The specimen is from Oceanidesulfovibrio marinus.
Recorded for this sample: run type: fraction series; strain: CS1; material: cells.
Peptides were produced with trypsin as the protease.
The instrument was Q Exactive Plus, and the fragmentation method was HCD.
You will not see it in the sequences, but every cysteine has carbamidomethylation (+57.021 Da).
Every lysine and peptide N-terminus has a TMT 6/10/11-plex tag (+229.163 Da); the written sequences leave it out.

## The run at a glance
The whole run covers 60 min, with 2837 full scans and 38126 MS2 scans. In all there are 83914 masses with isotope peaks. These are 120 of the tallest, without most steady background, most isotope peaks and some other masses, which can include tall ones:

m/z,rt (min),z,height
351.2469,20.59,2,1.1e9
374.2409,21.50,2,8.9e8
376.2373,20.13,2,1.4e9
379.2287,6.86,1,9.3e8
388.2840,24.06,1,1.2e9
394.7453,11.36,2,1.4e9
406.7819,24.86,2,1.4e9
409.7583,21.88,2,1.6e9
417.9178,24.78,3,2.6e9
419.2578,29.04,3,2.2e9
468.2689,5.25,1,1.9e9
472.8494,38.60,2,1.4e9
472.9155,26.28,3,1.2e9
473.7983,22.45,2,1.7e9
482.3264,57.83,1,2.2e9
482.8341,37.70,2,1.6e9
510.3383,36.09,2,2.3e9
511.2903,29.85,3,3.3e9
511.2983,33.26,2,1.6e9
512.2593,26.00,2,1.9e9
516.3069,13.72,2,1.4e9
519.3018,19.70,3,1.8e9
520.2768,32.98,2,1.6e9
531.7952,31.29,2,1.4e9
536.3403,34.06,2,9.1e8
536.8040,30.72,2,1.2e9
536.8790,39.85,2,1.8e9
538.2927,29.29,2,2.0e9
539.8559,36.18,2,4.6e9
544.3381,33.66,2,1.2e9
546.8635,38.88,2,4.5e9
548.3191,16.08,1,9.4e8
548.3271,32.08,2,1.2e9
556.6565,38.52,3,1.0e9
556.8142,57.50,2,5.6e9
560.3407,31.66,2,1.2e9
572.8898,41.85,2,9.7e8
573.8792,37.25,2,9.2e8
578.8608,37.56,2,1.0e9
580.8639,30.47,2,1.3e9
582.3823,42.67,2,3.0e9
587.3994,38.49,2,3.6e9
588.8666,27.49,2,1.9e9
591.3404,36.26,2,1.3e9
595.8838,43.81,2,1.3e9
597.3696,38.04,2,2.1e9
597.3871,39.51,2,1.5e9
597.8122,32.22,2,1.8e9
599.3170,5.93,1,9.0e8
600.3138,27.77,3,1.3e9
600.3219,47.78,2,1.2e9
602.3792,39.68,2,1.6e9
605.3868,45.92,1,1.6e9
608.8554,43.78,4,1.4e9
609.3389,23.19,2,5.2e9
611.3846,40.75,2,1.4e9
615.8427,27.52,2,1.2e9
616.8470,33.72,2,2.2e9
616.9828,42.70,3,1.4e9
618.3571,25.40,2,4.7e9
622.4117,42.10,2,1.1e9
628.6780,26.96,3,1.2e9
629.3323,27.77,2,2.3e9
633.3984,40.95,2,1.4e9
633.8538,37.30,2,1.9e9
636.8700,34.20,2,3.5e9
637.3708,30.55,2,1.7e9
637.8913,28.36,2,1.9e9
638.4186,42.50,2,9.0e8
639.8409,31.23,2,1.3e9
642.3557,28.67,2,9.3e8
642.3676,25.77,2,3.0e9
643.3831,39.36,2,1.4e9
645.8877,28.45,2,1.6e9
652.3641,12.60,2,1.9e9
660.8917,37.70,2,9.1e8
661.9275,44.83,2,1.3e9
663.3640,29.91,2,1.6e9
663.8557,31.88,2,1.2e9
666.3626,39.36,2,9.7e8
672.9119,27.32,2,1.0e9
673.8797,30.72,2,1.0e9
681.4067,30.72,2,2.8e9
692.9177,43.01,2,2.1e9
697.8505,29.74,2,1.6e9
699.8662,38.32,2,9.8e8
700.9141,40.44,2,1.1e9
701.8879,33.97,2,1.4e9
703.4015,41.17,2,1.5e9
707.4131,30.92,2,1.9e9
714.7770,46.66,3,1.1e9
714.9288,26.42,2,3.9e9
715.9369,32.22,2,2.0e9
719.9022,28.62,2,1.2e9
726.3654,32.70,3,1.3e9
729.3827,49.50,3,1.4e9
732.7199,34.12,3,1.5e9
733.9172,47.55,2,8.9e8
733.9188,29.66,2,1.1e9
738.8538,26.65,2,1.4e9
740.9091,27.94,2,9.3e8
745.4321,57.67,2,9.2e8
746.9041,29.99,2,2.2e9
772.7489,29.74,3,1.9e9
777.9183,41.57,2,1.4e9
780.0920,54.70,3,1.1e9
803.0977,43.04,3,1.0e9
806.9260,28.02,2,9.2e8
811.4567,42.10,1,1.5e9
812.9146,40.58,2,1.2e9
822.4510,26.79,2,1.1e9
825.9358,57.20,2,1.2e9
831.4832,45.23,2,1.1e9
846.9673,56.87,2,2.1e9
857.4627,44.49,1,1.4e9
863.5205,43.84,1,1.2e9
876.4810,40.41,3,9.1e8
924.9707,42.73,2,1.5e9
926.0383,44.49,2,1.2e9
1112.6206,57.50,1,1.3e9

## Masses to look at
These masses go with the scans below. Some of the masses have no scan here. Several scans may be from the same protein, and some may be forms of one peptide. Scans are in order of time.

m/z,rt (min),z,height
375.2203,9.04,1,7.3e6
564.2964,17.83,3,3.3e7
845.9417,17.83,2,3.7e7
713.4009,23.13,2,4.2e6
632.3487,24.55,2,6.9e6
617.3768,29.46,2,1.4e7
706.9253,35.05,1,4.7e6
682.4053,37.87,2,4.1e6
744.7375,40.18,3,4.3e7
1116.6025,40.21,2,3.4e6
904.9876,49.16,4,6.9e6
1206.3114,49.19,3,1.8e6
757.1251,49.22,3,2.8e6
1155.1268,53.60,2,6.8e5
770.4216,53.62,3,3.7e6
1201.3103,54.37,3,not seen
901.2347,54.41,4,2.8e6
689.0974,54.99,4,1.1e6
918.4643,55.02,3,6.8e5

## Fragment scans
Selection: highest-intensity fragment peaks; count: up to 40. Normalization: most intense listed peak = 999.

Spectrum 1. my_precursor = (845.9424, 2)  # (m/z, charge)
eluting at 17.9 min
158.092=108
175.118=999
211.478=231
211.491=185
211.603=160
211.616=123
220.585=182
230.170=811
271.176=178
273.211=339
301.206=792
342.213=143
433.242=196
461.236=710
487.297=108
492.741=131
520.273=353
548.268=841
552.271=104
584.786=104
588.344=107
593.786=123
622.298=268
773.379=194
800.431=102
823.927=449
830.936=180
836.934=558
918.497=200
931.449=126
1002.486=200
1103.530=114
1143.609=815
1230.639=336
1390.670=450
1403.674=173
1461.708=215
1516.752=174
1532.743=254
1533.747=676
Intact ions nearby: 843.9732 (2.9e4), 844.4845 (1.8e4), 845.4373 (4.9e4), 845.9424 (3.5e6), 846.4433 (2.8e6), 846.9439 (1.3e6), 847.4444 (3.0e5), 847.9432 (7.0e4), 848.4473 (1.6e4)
Assignments: 175.12 (y1 +R); 487.30 (y5); 588.34 (y6 +T); 918.50 (y10); 1143.61 (y12 +PQ); 1230.64 (y13 +S); 1390.67 (y14 +C); 301.21 (b1 +A); 461.24 (b2 +C); 548.27 (b3 +S); 773.38 (b5 +PQ); 931.45 (b7 +AS); 1002.49 (b8 +A); 1103.53 (b9 +T); 1403.67 (b13); 1516.75 (b14 +L); 158.09 (y1-17); 271.18 (y2-17); 342.21 (y3-17); 273.21 (a1); 433.24 (a2); 520.27 (a3); 836.93 (precursor-18^2); 230.17 (tag ion)
Proposed sequence: ACSPQASATTGAALR (prob. 0.99)
Protein: Oxidoreductase (DQK91_10765, A0A6P1ZH03)

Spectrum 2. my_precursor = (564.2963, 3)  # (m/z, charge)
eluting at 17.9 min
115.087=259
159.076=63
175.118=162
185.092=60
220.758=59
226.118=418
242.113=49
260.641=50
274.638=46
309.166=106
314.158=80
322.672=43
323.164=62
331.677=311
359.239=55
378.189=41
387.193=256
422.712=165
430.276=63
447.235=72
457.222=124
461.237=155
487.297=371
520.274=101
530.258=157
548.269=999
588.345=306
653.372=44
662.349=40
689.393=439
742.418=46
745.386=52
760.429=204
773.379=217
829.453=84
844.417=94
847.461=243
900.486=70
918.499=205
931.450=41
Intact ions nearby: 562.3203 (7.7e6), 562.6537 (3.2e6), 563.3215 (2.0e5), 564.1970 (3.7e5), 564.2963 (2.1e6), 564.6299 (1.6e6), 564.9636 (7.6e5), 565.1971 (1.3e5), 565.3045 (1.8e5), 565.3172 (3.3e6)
Same neutral mass as scan 1, in a different charge state and at about the same time. The peaks in common include scan 1's b2, b3, b5, b7, y1, y5, y6 and y10.
Assignments: 175.12 (y1 +R); 359.24 (y3 +AL); 430.28 (y4 +A); 487.30 (y5 +G); 588.35 (y6 +T); 689.39 (y7 +T); 760.43 (y8 +A); 847.46 (y9 +S); 918.50 (y10 +A); 461.24 (b2 +AC); 548.27 (b3 +S); 773.38 (b5 +PQ); 844.42 (b6 +A); 931.45 (b7 +S); 742.42 (y8-18); 829.45 (y9-18); 900.49 (y10-18); 530.26 (b3-18); 520.27 (a3); 745.39 (a5); 159.08 (internal AS); 185.09 (internal SP); 226.12 (internal PQ)
Proposed sequence: ACSPQASATTGAALR (prob. 0.99)
Protein: Oxidoreductase (DQK91_10765, A0A6P1ZH03)

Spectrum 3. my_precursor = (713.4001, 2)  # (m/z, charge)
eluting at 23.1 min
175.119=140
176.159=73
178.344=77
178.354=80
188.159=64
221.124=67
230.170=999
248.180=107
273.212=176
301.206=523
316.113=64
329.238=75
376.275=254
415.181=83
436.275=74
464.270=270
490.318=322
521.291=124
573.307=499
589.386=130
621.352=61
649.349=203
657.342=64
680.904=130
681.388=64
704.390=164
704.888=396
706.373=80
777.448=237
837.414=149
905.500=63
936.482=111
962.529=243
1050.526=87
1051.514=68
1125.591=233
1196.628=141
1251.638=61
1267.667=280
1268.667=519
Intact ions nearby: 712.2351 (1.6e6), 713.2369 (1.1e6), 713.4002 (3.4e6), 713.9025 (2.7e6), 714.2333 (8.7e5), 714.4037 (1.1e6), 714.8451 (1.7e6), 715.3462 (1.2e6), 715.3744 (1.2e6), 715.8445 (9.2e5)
Assignments: 376.28 (y1 +K); 490.32 (y2 +N); 589.39 (y3 +V); 777.45 (y5 +GM); 905.50 (y6 +Q); 962.53 (y7 +G); 1125.59 (y8 +Y); 301.21 (b1 +A); 464.27 (b2 +Y); 521.29 (b3 +G); 649.35 (b4 +Q); 706.37 (b5 +G); 837.41 (b6 +M); 936.48 (b7 +V); 1050.53 (b8 +N); 273.21 (a1); 436.28 (a2); 621.35 (a4); 704.39 (precursor-18^2); 704.89 (precursor-17^2); 230.17 (tag ion)
Proposed sequence: AYGQGMVNK (prob. 0.99)
Protein: Oxidoreductase (DQK91_10765, A0A6P1ZH03)

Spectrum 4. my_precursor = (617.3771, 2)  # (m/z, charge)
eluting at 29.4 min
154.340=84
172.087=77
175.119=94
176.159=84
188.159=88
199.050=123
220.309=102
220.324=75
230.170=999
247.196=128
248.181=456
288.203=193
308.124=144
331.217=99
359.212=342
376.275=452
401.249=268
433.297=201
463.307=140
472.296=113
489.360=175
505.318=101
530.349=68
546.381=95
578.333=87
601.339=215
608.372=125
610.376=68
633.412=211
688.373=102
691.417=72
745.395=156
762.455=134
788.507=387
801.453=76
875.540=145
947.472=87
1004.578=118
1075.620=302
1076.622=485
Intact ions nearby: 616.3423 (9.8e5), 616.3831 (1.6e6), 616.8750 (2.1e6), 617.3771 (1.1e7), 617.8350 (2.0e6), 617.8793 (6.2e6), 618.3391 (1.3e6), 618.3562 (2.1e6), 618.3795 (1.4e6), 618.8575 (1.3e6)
Assignments: 376.28 (y1 +K); 433.30 (y2 +G); 546.38 (y3 +L); 633.41 (y4 +S); 762.46 (y5 +E); 875.54 (y6 +L); 359.21 (b1 +E); 472.30 (b2 +L); 601.34 (b3 +E); 688.37 (b4 +S); 801.45 (b5 +L); 331.22 (a1); 608.37 (precursor-18^2); 230.17 (tag ion)
Proposed sequence: ELESLGK (prob. 0.99)
Protein: Phosphoglycerate kinase (pgk, A0A6P1ZLI5)

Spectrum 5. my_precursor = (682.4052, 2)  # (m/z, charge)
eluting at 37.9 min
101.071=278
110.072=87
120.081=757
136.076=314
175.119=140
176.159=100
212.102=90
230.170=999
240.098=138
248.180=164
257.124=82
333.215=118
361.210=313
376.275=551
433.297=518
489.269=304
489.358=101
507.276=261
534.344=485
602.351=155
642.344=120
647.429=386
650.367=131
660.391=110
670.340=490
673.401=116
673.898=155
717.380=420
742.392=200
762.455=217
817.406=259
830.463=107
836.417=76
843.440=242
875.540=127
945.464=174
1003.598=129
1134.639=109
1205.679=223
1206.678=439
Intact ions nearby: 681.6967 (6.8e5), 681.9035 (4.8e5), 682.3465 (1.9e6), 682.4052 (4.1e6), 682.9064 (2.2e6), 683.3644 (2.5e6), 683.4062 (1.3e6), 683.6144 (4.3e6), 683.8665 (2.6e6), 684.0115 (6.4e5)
Assignments: 376.28 (y1 +K); 433.30 (y2 +G); 534.34 (y3 +T); 647.43 (y4 +L); 762.46 (y5 +D); 875.54 (y6 +I); 1003.60 (y7 +Q); 361.21 (b1 +M); 489.27 (b2 +Q); 602.35 (b3 +I); 717.38 (b4 +D); 830.46 (b5 +L); 333.22 (a1); 673.40 (precursor-18^2); 101.07 (immonium Q); 230.17 (tag ion); 673.90 (precursor-18^2 isotope)
Proposed sequence: MQIDLTGK (prob. 0.99)
Protein: Oxidoreductase (DQK91_10765, A0A6P1ZH03)

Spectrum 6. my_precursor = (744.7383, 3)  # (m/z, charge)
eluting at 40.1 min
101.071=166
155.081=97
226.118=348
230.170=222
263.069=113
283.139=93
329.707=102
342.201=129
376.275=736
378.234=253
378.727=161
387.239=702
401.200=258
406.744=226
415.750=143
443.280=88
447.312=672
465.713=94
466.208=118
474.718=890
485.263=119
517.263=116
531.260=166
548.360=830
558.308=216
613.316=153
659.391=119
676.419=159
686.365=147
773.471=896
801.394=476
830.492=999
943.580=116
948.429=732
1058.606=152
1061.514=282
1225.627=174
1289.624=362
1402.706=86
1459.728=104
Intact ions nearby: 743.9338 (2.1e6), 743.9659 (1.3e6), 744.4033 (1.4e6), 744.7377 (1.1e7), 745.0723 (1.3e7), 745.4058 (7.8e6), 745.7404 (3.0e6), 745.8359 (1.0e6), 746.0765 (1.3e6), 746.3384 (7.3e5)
Assignments: 376.28 (y1 +K); 447.31 (y2 +A); 548.36 (y3 +T); 676.42 (y4 +Q); 773.47 (y5 +P); 387.24 (y5^2); 830.49 (y6 +G); 415.75 (y6^2); 943.58 (y7 +I); 1058.61 (y8 +D); 443.28 (b2 +VN); 558.31 (b3 +D); 686.37 (b4 +Q); 801.39 (b5 +D); 948.43 (b6 +M[Oxidation]); 1061.51 (b7 +I); 1289.62 (b9 +LD); 1402.71 (b10 +I); 1459.73 (b11 +G); 659.39 (y4-17); 329.71 (y4-18^2); 378.23 (y5-18^2); 378.73 (y5-17^2); 406.74 (y6-18^2); 1225.63 (b9-64); 155.08 (internal GP); 226.12 (internal PQ); 263.07 (internal DM[Oxidation]); 283.14 (internal GPQ); 342.20 (internal ILD); 101.07 (immonium Q); 230.17 (tag ion)
Proposed sequence: VNDQDM[Oxidation]ILDIGPQTAK (prob. 0.99)
Protein: Phosphoglycerate kinase (pgk, A0A6P1ZLI5)

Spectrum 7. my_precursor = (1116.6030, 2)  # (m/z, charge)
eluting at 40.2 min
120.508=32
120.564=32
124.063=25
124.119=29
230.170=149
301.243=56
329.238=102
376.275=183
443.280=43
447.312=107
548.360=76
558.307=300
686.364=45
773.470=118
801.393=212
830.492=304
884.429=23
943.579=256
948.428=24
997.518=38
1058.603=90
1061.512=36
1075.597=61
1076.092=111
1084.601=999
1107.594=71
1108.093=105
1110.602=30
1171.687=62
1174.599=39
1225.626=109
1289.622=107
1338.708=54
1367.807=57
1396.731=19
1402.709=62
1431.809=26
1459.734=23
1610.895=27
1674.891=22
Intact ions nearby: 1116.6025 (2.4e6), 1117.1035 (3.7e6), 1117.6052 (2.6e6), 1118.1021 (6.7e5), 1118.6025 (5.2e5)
Same neutral mass as scan 6, in a different charge state and at about the same time. Shared peaks include scan 6's b11, y1, y2, y3, y5, y6, y7 and y8.
Assignments: 376.28 (y1 +K); 447.31 (y2 +A); 548.36 (y3 +T); 773.47 (y5 +PQ); 830.49 (y6 +G); 943.58 (y7 +I); 1058.60 (y8 +D); 1171.69 (y9 +L); 1431.81 (y11 +M[Oxidation]I); 1674.89 (y13 +QD); 329.24 (b1 +V); 443.28 (b2 +N); 558.31 (b3 +D); 686.36 (b4 +Q); 801.39 (b5 +D); 948.43 (b6 +M[Oxidation]); 1061.51 (b7 +I); 1174.60 (b8 +L); 1289.62 (b9 +D); 1402.71 (b10 +I); 1459.73 (b11 +G); 1367.81 (y11-64); 1610.90 (y13-64); 884.43 (b6-64); 997.52 (b7-64); 1110.60 (b8-64); 1225.63 (b9-64); 1338.71 (b10-64); 301.24 (a1); 1084.60 (precursor-64^2); 1107.59 (precursor-18^2); 1108.09 (precursor-17^2); 230.17 (tag ion)
Proposed sequence: VNDQDM[Oxidation]ILDIGPQTAK (prob. 0.99)
Protein: Phosphoglycerate kinase (pgk, A0A6P1ZLI5)

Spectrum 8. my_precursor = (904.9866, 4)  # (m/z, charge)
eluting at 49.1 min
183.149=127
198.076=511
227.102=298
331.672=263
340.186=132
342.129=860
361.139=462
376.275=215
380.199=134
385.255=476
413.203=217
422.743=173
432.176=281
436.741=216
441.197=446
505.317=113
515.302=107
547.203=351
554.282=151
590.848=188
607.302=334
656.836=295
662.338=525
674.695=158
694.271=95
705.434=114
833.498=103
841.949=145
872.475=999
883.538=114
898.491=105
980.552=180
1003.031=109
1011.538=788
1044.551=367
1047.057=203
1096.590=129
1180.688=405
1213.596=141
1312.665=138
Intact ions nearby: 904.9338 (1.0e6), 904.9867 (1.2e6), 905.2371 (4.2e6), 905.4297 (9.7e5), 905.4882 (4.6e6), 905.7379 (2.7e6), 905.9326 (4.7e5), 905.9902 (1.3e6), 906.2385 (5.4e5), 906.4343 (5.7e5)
Assignments: 376.28 (y1 +K); 505.32 (y2 +E); 705.43 (y4 +TV); 833.50 (y5 +Q); 1180.69 (y8 +PHL); 590.85 (y8^2); 841.95 (y13^2); 898.49 (y14^2 +L); 1011.54 (y16^2 +PE); 674.70 (y16^3); 1047.06 (y17^2 +A); 1096.59 (y18^2 +V); 515.30 (b3 +GVE); 662.34 (b4 +M[Oxidation]); 872.48 (b6 +PL); 1213.60 (b9 +PED); 1312.67 (b10 +V); 1003.03 (y16-17^2); 227.10 (internal PE); 340.19 (internal LPE); 342.13 (internal PED); 441.20 (internal PEDV); 554.28 (internal PEDVI)
Proposed sequence: GVEM[Oxidation]PLPEDVIVAPELSENATPHLQTVEK (prob. 0.99)
Protein: Phosphoglycerate kinase (pgk, A0A6P1ZLI5)

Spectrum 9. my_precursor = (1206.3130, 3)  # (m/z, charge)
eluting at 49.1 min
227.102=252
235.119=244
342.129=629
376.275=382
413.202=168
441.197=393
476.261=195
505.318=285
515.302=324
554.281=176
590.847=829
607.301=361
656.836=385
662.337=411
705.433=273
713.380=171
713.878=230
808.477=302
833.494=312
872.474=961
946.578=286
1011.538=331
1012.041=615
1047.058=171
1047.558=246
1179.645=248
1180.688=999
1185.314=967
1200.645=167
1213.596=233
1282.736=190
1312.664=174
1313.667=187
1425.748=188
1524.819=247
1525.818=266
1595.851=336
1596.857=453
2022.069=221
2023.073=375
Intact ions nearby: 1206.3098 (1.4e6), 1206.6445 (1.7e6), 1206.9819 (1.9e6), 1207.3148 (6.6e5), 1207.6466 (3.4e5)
The same neutral mass as scan 8, at another charge and at about the same time. The peaks in common include that scan's y1, y2, y4, y5, y8, y8^2, y16^2 and y17^2.
Assignments: 376.28 (y1 +K); 505.32 (y2 +E); 705.43 (y4 +TV); 833.49 (y5 +Q); 946.58 (y6 +L); 1180.69 (y8 +PH); 590.85 (y8^2); 1011.54 (y16^2); 1047.06 (y17^2 +A); 515.30 (b3 +GVE); 662.34 (b4 +M[Oxidation]); 872.47 (b6 +PL); 1213.60 (b9 +PED); 1312.66 (b10 +V); 1425.75 (b11 +I); 1524.82 (b12 +V); 1595.85 (b13 +A); 2022.07 (b17); 808.48 (b6-64); 1200.65 (precursor-17^3); 227.10 (internal PE); 235.12 (internal PH); 342.13 (internal PED); 441.20 (internal PEDV); 476.26 (internal PHLQ); 554.28 (internal PEDVI); 1012.04 (y16^2 isotope); 1047.56 (y17^2 isotope); 1313.67 (b10 isotope); 1525.82 (b12 isotope); 1596.86 (b13 isotope); 2023.07 (b17 isotope)
Proposed sequence: GVEM[Oxidation]PLPEDVIVAPELSENATPHLQTVEK (prob. 0.99)
Protein: Phosphoglycerate kinase (pgk, A0A6P1ZLI5)

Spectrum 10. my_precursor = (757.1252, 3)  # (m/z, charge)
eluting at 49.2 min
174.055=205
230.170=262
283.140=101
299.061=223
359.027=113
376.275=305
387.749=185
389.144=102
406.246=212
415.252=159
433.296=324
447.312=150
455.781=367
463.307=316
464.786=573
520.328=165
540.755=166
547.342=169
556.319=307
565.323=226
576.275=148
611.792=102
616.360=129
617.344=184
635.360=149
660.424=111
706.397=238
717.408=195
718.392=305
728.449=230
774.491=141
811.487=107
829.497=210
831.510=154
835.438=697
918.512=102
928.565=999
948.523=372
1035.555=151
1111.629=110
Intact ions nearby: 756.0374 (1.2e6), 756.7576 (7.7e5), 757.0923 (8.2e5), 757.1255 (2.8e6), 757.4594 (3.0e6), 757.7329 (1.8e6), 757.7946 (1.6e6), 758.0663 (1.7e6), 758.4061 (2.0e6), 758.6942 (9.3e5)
Assignments: 376.28 (y1 +K); 463.31 (y2 +S); 774.49 (y5 +PTL); 387.75 (y5^2); 831.51 (y6 +G); 464.79 (y7^2 +P); 728.45 (b6); 829.50 (b7 +T); 928.57 (b8 +V); 455.78 (y7-18^2); 811.49 (b7-18); 1111.63 (b10-18); 230.17 (tag ion)
Proposed sequence: LAGTGVTVNSVLPGPTLSK (prob. 0.90)
Protein: Oxidoreductase (DQK91_10765, A0A6P1ZH03)

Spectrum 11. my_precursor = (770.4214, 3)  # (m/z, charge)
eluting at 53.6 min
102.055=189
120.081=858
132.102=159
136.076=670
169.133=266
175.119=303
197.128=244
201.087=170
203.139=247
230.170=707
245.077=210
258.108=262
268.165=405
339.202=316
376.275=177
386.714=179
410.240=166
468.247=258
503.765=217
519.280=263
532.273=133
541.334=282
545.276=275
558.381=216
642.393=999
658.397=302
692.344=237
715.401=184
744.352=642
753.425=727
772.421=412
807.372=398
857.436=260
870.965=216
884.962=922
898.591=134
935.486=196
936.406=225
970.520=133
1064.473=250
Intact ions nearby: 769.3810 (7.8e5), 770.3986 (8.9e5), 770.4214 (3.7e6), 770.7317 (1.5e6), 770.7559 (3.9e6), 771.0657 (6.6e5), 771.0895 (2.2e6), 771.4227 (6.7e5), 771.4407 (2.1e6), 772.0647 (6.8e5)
Assignments: 132.10 (y1 +L); 203.14 (y2 +A); 541.33 (y6); 898.59 (y7 +K); 545.28 (b3 +EGE); 692.34 (b4 +F); 807.37 (b5 +D); 936.41 (b6 +E); 1064.47 (b7 +Q); 884.96 (b11^2); 268.17 (internal PVA); 339.20 (internal PVAA); 410.24 (internal PVAAA); 558.38 (internal SLK); 102.06 (immonium E); 120.08 (immonium F); 230.17 (tag ion)
Proposed sequence: EGEFDEQFSLKPVAAAL (prob. 0.99)
Protein: Phosphoglycerate kinase (pgk, A0A6P1ZLI5)

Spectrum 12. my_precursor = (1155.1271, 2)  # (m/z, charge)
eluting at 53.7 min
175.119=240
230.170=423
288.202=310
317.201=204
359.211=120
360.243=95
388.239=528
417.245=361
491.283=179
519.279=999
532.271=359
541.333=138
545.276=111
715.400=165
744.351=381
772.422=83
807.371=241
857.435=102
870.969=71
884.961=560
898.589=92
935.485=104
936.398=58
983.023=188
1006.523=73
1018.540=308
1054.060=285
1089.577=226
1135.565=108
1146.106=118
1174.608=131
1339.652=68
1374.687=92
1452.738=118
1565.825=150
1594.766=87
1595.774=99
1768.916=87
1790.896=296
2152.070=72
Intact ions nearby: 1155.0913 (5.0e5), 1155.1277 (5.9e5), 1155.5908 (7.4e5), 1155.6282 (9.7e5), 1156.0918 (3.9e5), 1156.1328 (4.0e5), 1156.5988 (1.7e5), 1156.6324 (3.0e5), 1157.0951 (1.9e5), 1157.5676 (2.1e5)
The same neutral mass as scan 11, in a different charge state and at about the same time. Shared peaks include scan 11's b3, b5, b11^2, y6 and y7.
Assignments: 541.33 (y6); 898.59 (y7 +K); 359.21 (b1 +E); 545.28 (b3 +GE); 807.37 (b5 +FD); 1768.92 (b11); 884.96 (b11^2); 983.02 (b13^2 +PV); 1018.54 (b14^2 +A); 1054.06 (b15^2 +A); 1089.58 (b16^2 +A); 388.24 (a2); 230.17 (tag ion)
Proposed sequence: EGEFDEQFSLKPVAAAL (prob. 0.99)
Protein: Phosphoglycerate kinase (pgk, A0A6P1ZLI5)

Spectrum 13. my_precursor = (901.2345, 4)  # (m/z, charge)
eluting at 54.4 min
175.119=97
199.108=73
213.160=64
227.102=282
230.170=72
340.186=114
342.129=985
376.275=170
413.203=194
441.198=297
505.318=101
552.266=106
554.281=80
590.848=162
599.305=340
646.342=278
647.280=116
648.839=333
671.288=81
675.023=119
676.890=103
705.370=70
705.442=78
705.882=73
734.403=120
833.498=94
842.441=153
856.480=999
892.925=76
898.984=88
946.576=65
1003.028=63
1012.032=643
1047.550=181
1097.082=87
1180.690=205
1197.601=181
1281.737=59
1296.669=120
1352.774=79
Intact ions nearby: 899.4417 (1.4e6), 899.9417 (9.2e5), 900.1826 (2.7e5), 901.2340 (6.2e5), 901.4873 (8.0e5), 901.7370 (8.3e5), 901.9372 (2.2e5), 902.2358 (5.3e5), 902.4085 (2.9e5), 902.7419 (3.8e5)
Against scan 9, this peptide measures about 15.01 Da lighter. The peaks in common include that scan's y1, y2, y5, y6, y8 and y8^2.
Assignments: 376.28 (y1 +K); 505.32 (y2 +E); 833.50 (y5 +QTV); 946.58 (y6 +L); 1180.69 (y8 +PH); 590.85 (y8^2); 1281.74 (y9 +T); 1352.77 (y10 +A); 676.89 (y10^2); 734.40 (y11^2 +N[Deamidated]); 842.44 (y13^2 +SE); 898.98 (y14^2 +L); 1012.03 (y16^2 +PE); 675.02 (y16^3); 1047.55 (y17^2 +A); 1097.08 (y18^2 +V); 646.34 (b4); 856.48 (b6 +PL); 1197.60 (b9 +PED); 1296.67 (b10 +V); 1003.03 (y16-18^2); 199.11 (internal TP); 213.16 (internal VI); 227.10 (internal PE); 340.19 (internal LPE); 342.13 (internal PED); 441.20 (internal PEDV); 552.27 (internal PLPED); 554.28 (internal PEDVI); 671.29 (internal PELSEN[Deamidated]); 230.17 (tag ion)
Proposed sequence: GVEMPLPEDVIVAPELSEN[Deamidated]ATPHLQTVEK (prob. 0.98)
Protein: Phosphoglycerate kinase (pgk, A0A6P1ZLI5)

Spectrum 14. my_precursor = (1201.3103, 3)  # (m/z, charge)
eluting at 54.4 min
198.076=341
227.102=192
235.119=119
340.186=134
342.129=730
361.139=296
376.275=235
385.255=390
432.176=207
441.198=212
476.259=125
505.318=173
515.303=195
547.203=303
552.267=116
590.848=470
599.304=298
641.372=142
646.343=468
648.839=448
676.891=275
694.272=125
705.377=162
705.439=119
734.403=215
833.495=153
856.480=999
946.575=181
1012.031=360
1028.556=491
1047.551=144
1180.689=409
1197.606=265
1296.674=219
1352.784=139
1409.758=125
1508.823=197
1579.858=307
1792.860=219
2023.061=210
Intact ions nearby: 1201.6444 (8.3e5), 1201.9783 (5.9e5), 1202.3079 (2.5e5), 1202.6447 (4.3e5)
The same neutral mass as scan 13, in a different charge state and at about the same time. Recurring here: scan 13's y6, y8, y8^2, y10, y10^2, y11^2, y16^2 and y17^2.
Assignments: 376.28 (y1 +K); 505.32 (y2 +E); 705.44 (y4 +TV); 833.50 (y5 +Q); 946.58 (y6 +L); 1180.69 (y8 +PH); 590.85 (y8^2); 641.37 (y9^2 +T); 1352.78 (y10 +A); 676.89 (y10^2); 734.40 (y11^2 +N[Deamidated]); 2023.06 (y16); 1012.03 (y16^2); 1047.55 (y17^2 +A); 515.30 (b3 +GVE); 646.34 (b4 +M); 856.48 (b6 +PL); 1197.61 (b9 +PED); 1296.67 (b10 +V); 1409.76 (b11 +I); 1508.82 (b12 +V); 1579.86 (b13 +A); 227.10 (internal PE); 235.12 (internal PH); 340.19 (internal LPE); 342.13 (internal PED); 441.20 (internal PEDV); 476.26 (internal PHLQ); 552.27 (internal PLPED)
Proposed sequence: GVEMPLPEDVIVAPELSEN[Deamidated]ATPHLQTVEK (prob. 0.98)
Protein: Phosphoglycerate kinase (pgk, A0A6P1ZLI5)

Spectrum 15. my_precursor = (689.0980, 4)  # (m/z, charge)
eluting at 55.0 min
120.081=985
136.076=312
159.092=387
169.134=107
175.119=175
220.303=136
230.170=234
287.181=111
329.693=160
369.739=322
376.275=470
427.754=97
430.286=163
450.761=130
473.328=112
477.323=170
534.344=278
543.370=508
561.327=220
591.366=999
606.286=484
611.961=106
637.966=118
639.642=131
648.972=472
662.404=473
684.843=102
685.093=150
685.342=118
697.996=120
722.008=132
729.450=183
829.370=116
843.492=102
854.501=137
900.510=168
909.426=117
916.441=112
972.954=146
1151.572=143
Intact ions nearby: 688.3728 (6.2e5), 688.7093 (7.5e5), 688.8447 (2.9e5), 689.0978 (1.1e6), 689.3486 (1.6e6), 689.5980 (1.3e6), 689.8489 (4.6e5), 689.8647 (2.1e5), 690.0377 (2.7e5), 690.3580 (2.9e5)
Assignments: 376.28 (y1 +K); 477.32 (y2 +T); 534.34 (y3 +G); 591.37 (y4 +G); 662.40 (y5 +A); 829.37 (y13^2); 430.29 (b2 +TV); 543.37 (b3 +L); 729.45 (b4 +W); 843.49 (b5 +N); 900.51 (b6 +G); 287.18 (y4-18^2); 684.84 (precursor-17^4); 120.08 (immonium F); 136.08 (immonium Y); 159.09 (immonium W); 230.17 (tag ion); 685.09 (precursor-17^4 isotope); 685.34 (precursor-17^4 2nd isotope)
Proposed sequence: TVLWNGPVGAFEYDQFAGGTK, carrying a calcium ion in place of two protons (+37.947 Da) at an undetermined site (prob. 0.90)
Protein: Phosphoglycerate kinase (pgk, A0A6P1ZLI5)

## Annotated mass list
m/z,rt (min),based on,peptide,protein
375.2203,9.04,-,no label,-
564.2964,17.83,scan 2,ACSPQASATTGAALR,Oxidoreductase (A0A6P1ZH03)
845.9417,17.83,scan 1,ACSPQASATTGAALR,Oxidoreductase (A0A6P1ZH03)
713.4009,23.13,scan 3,AYGQGMVNK,Oxidoreductase (A0A6P1ZH03)
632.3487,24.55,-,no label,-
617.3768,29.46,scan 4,ELESLGK,pgk
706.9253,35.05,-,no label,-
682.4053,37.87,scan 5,MQIDLTGK,Oxidoreductase (A0A6P1ZH03)
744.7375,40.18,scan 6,VNDQDM[Oxidation]ILDIGPQTAK,pgk
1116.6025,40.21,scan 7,VNDQDM[Oxidation]ILDIGPQTAK,pgk
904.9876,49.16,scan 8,GVEM[Oxidation]PLPEDVIVAPELSENATPHLQTVEK,pgk
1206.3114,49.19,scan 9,GVEM[Oxidation]PLPEDVIVAPELSENATPHLQTVEK,pgk
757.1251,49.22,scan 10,LAGTGVTVNSVLPGPTLSK,Oxidoreductase (A0A6P1ZH03)
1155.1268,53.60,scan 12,EGEFDEQFSLKPVAAAL,pgk
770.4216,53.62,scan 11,EGEFDEQFSLKPVAAAL,pgk
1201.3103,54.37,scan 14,GVEMPLPEDVIVAPELSEN[Deamidated]ATPHLQTVEK,pgk
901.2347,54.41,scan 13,GVEMPLPEDVIVAPELSEN[Deamidated]ATPHLQTVEK,pgk
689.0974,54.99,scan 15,TVLWNGPVGAFEYDQFAGGTK with a calcium ion in place of two protons (+37.947 Da) (unlocalised),pgk
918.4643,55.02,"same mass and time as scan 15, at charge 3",TVLWNGPVGAFEYDQFAGGTK with a calcium ion in place of two protons (+37.947 Da); the site is not settled,pgk

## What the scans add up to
- Scans 1, 2, 3, 5 and 10: 4 peptides of Oxidoreductase (DQK91_10765, A0A6P1ZH03). These scans cover residues 1-8, 123-131, 172-190 and 239-253 of its 263 residues.
- Scans 4, 6, 7, 8, 9, 11, 12, 13, 14 and 15: 5 peptides of Phosphoglycerate kinase (pgk, A0A6P1ZLI5). These scans cover residues 65-81, 170-176, 253-297 and 308-328 of its 392 residues.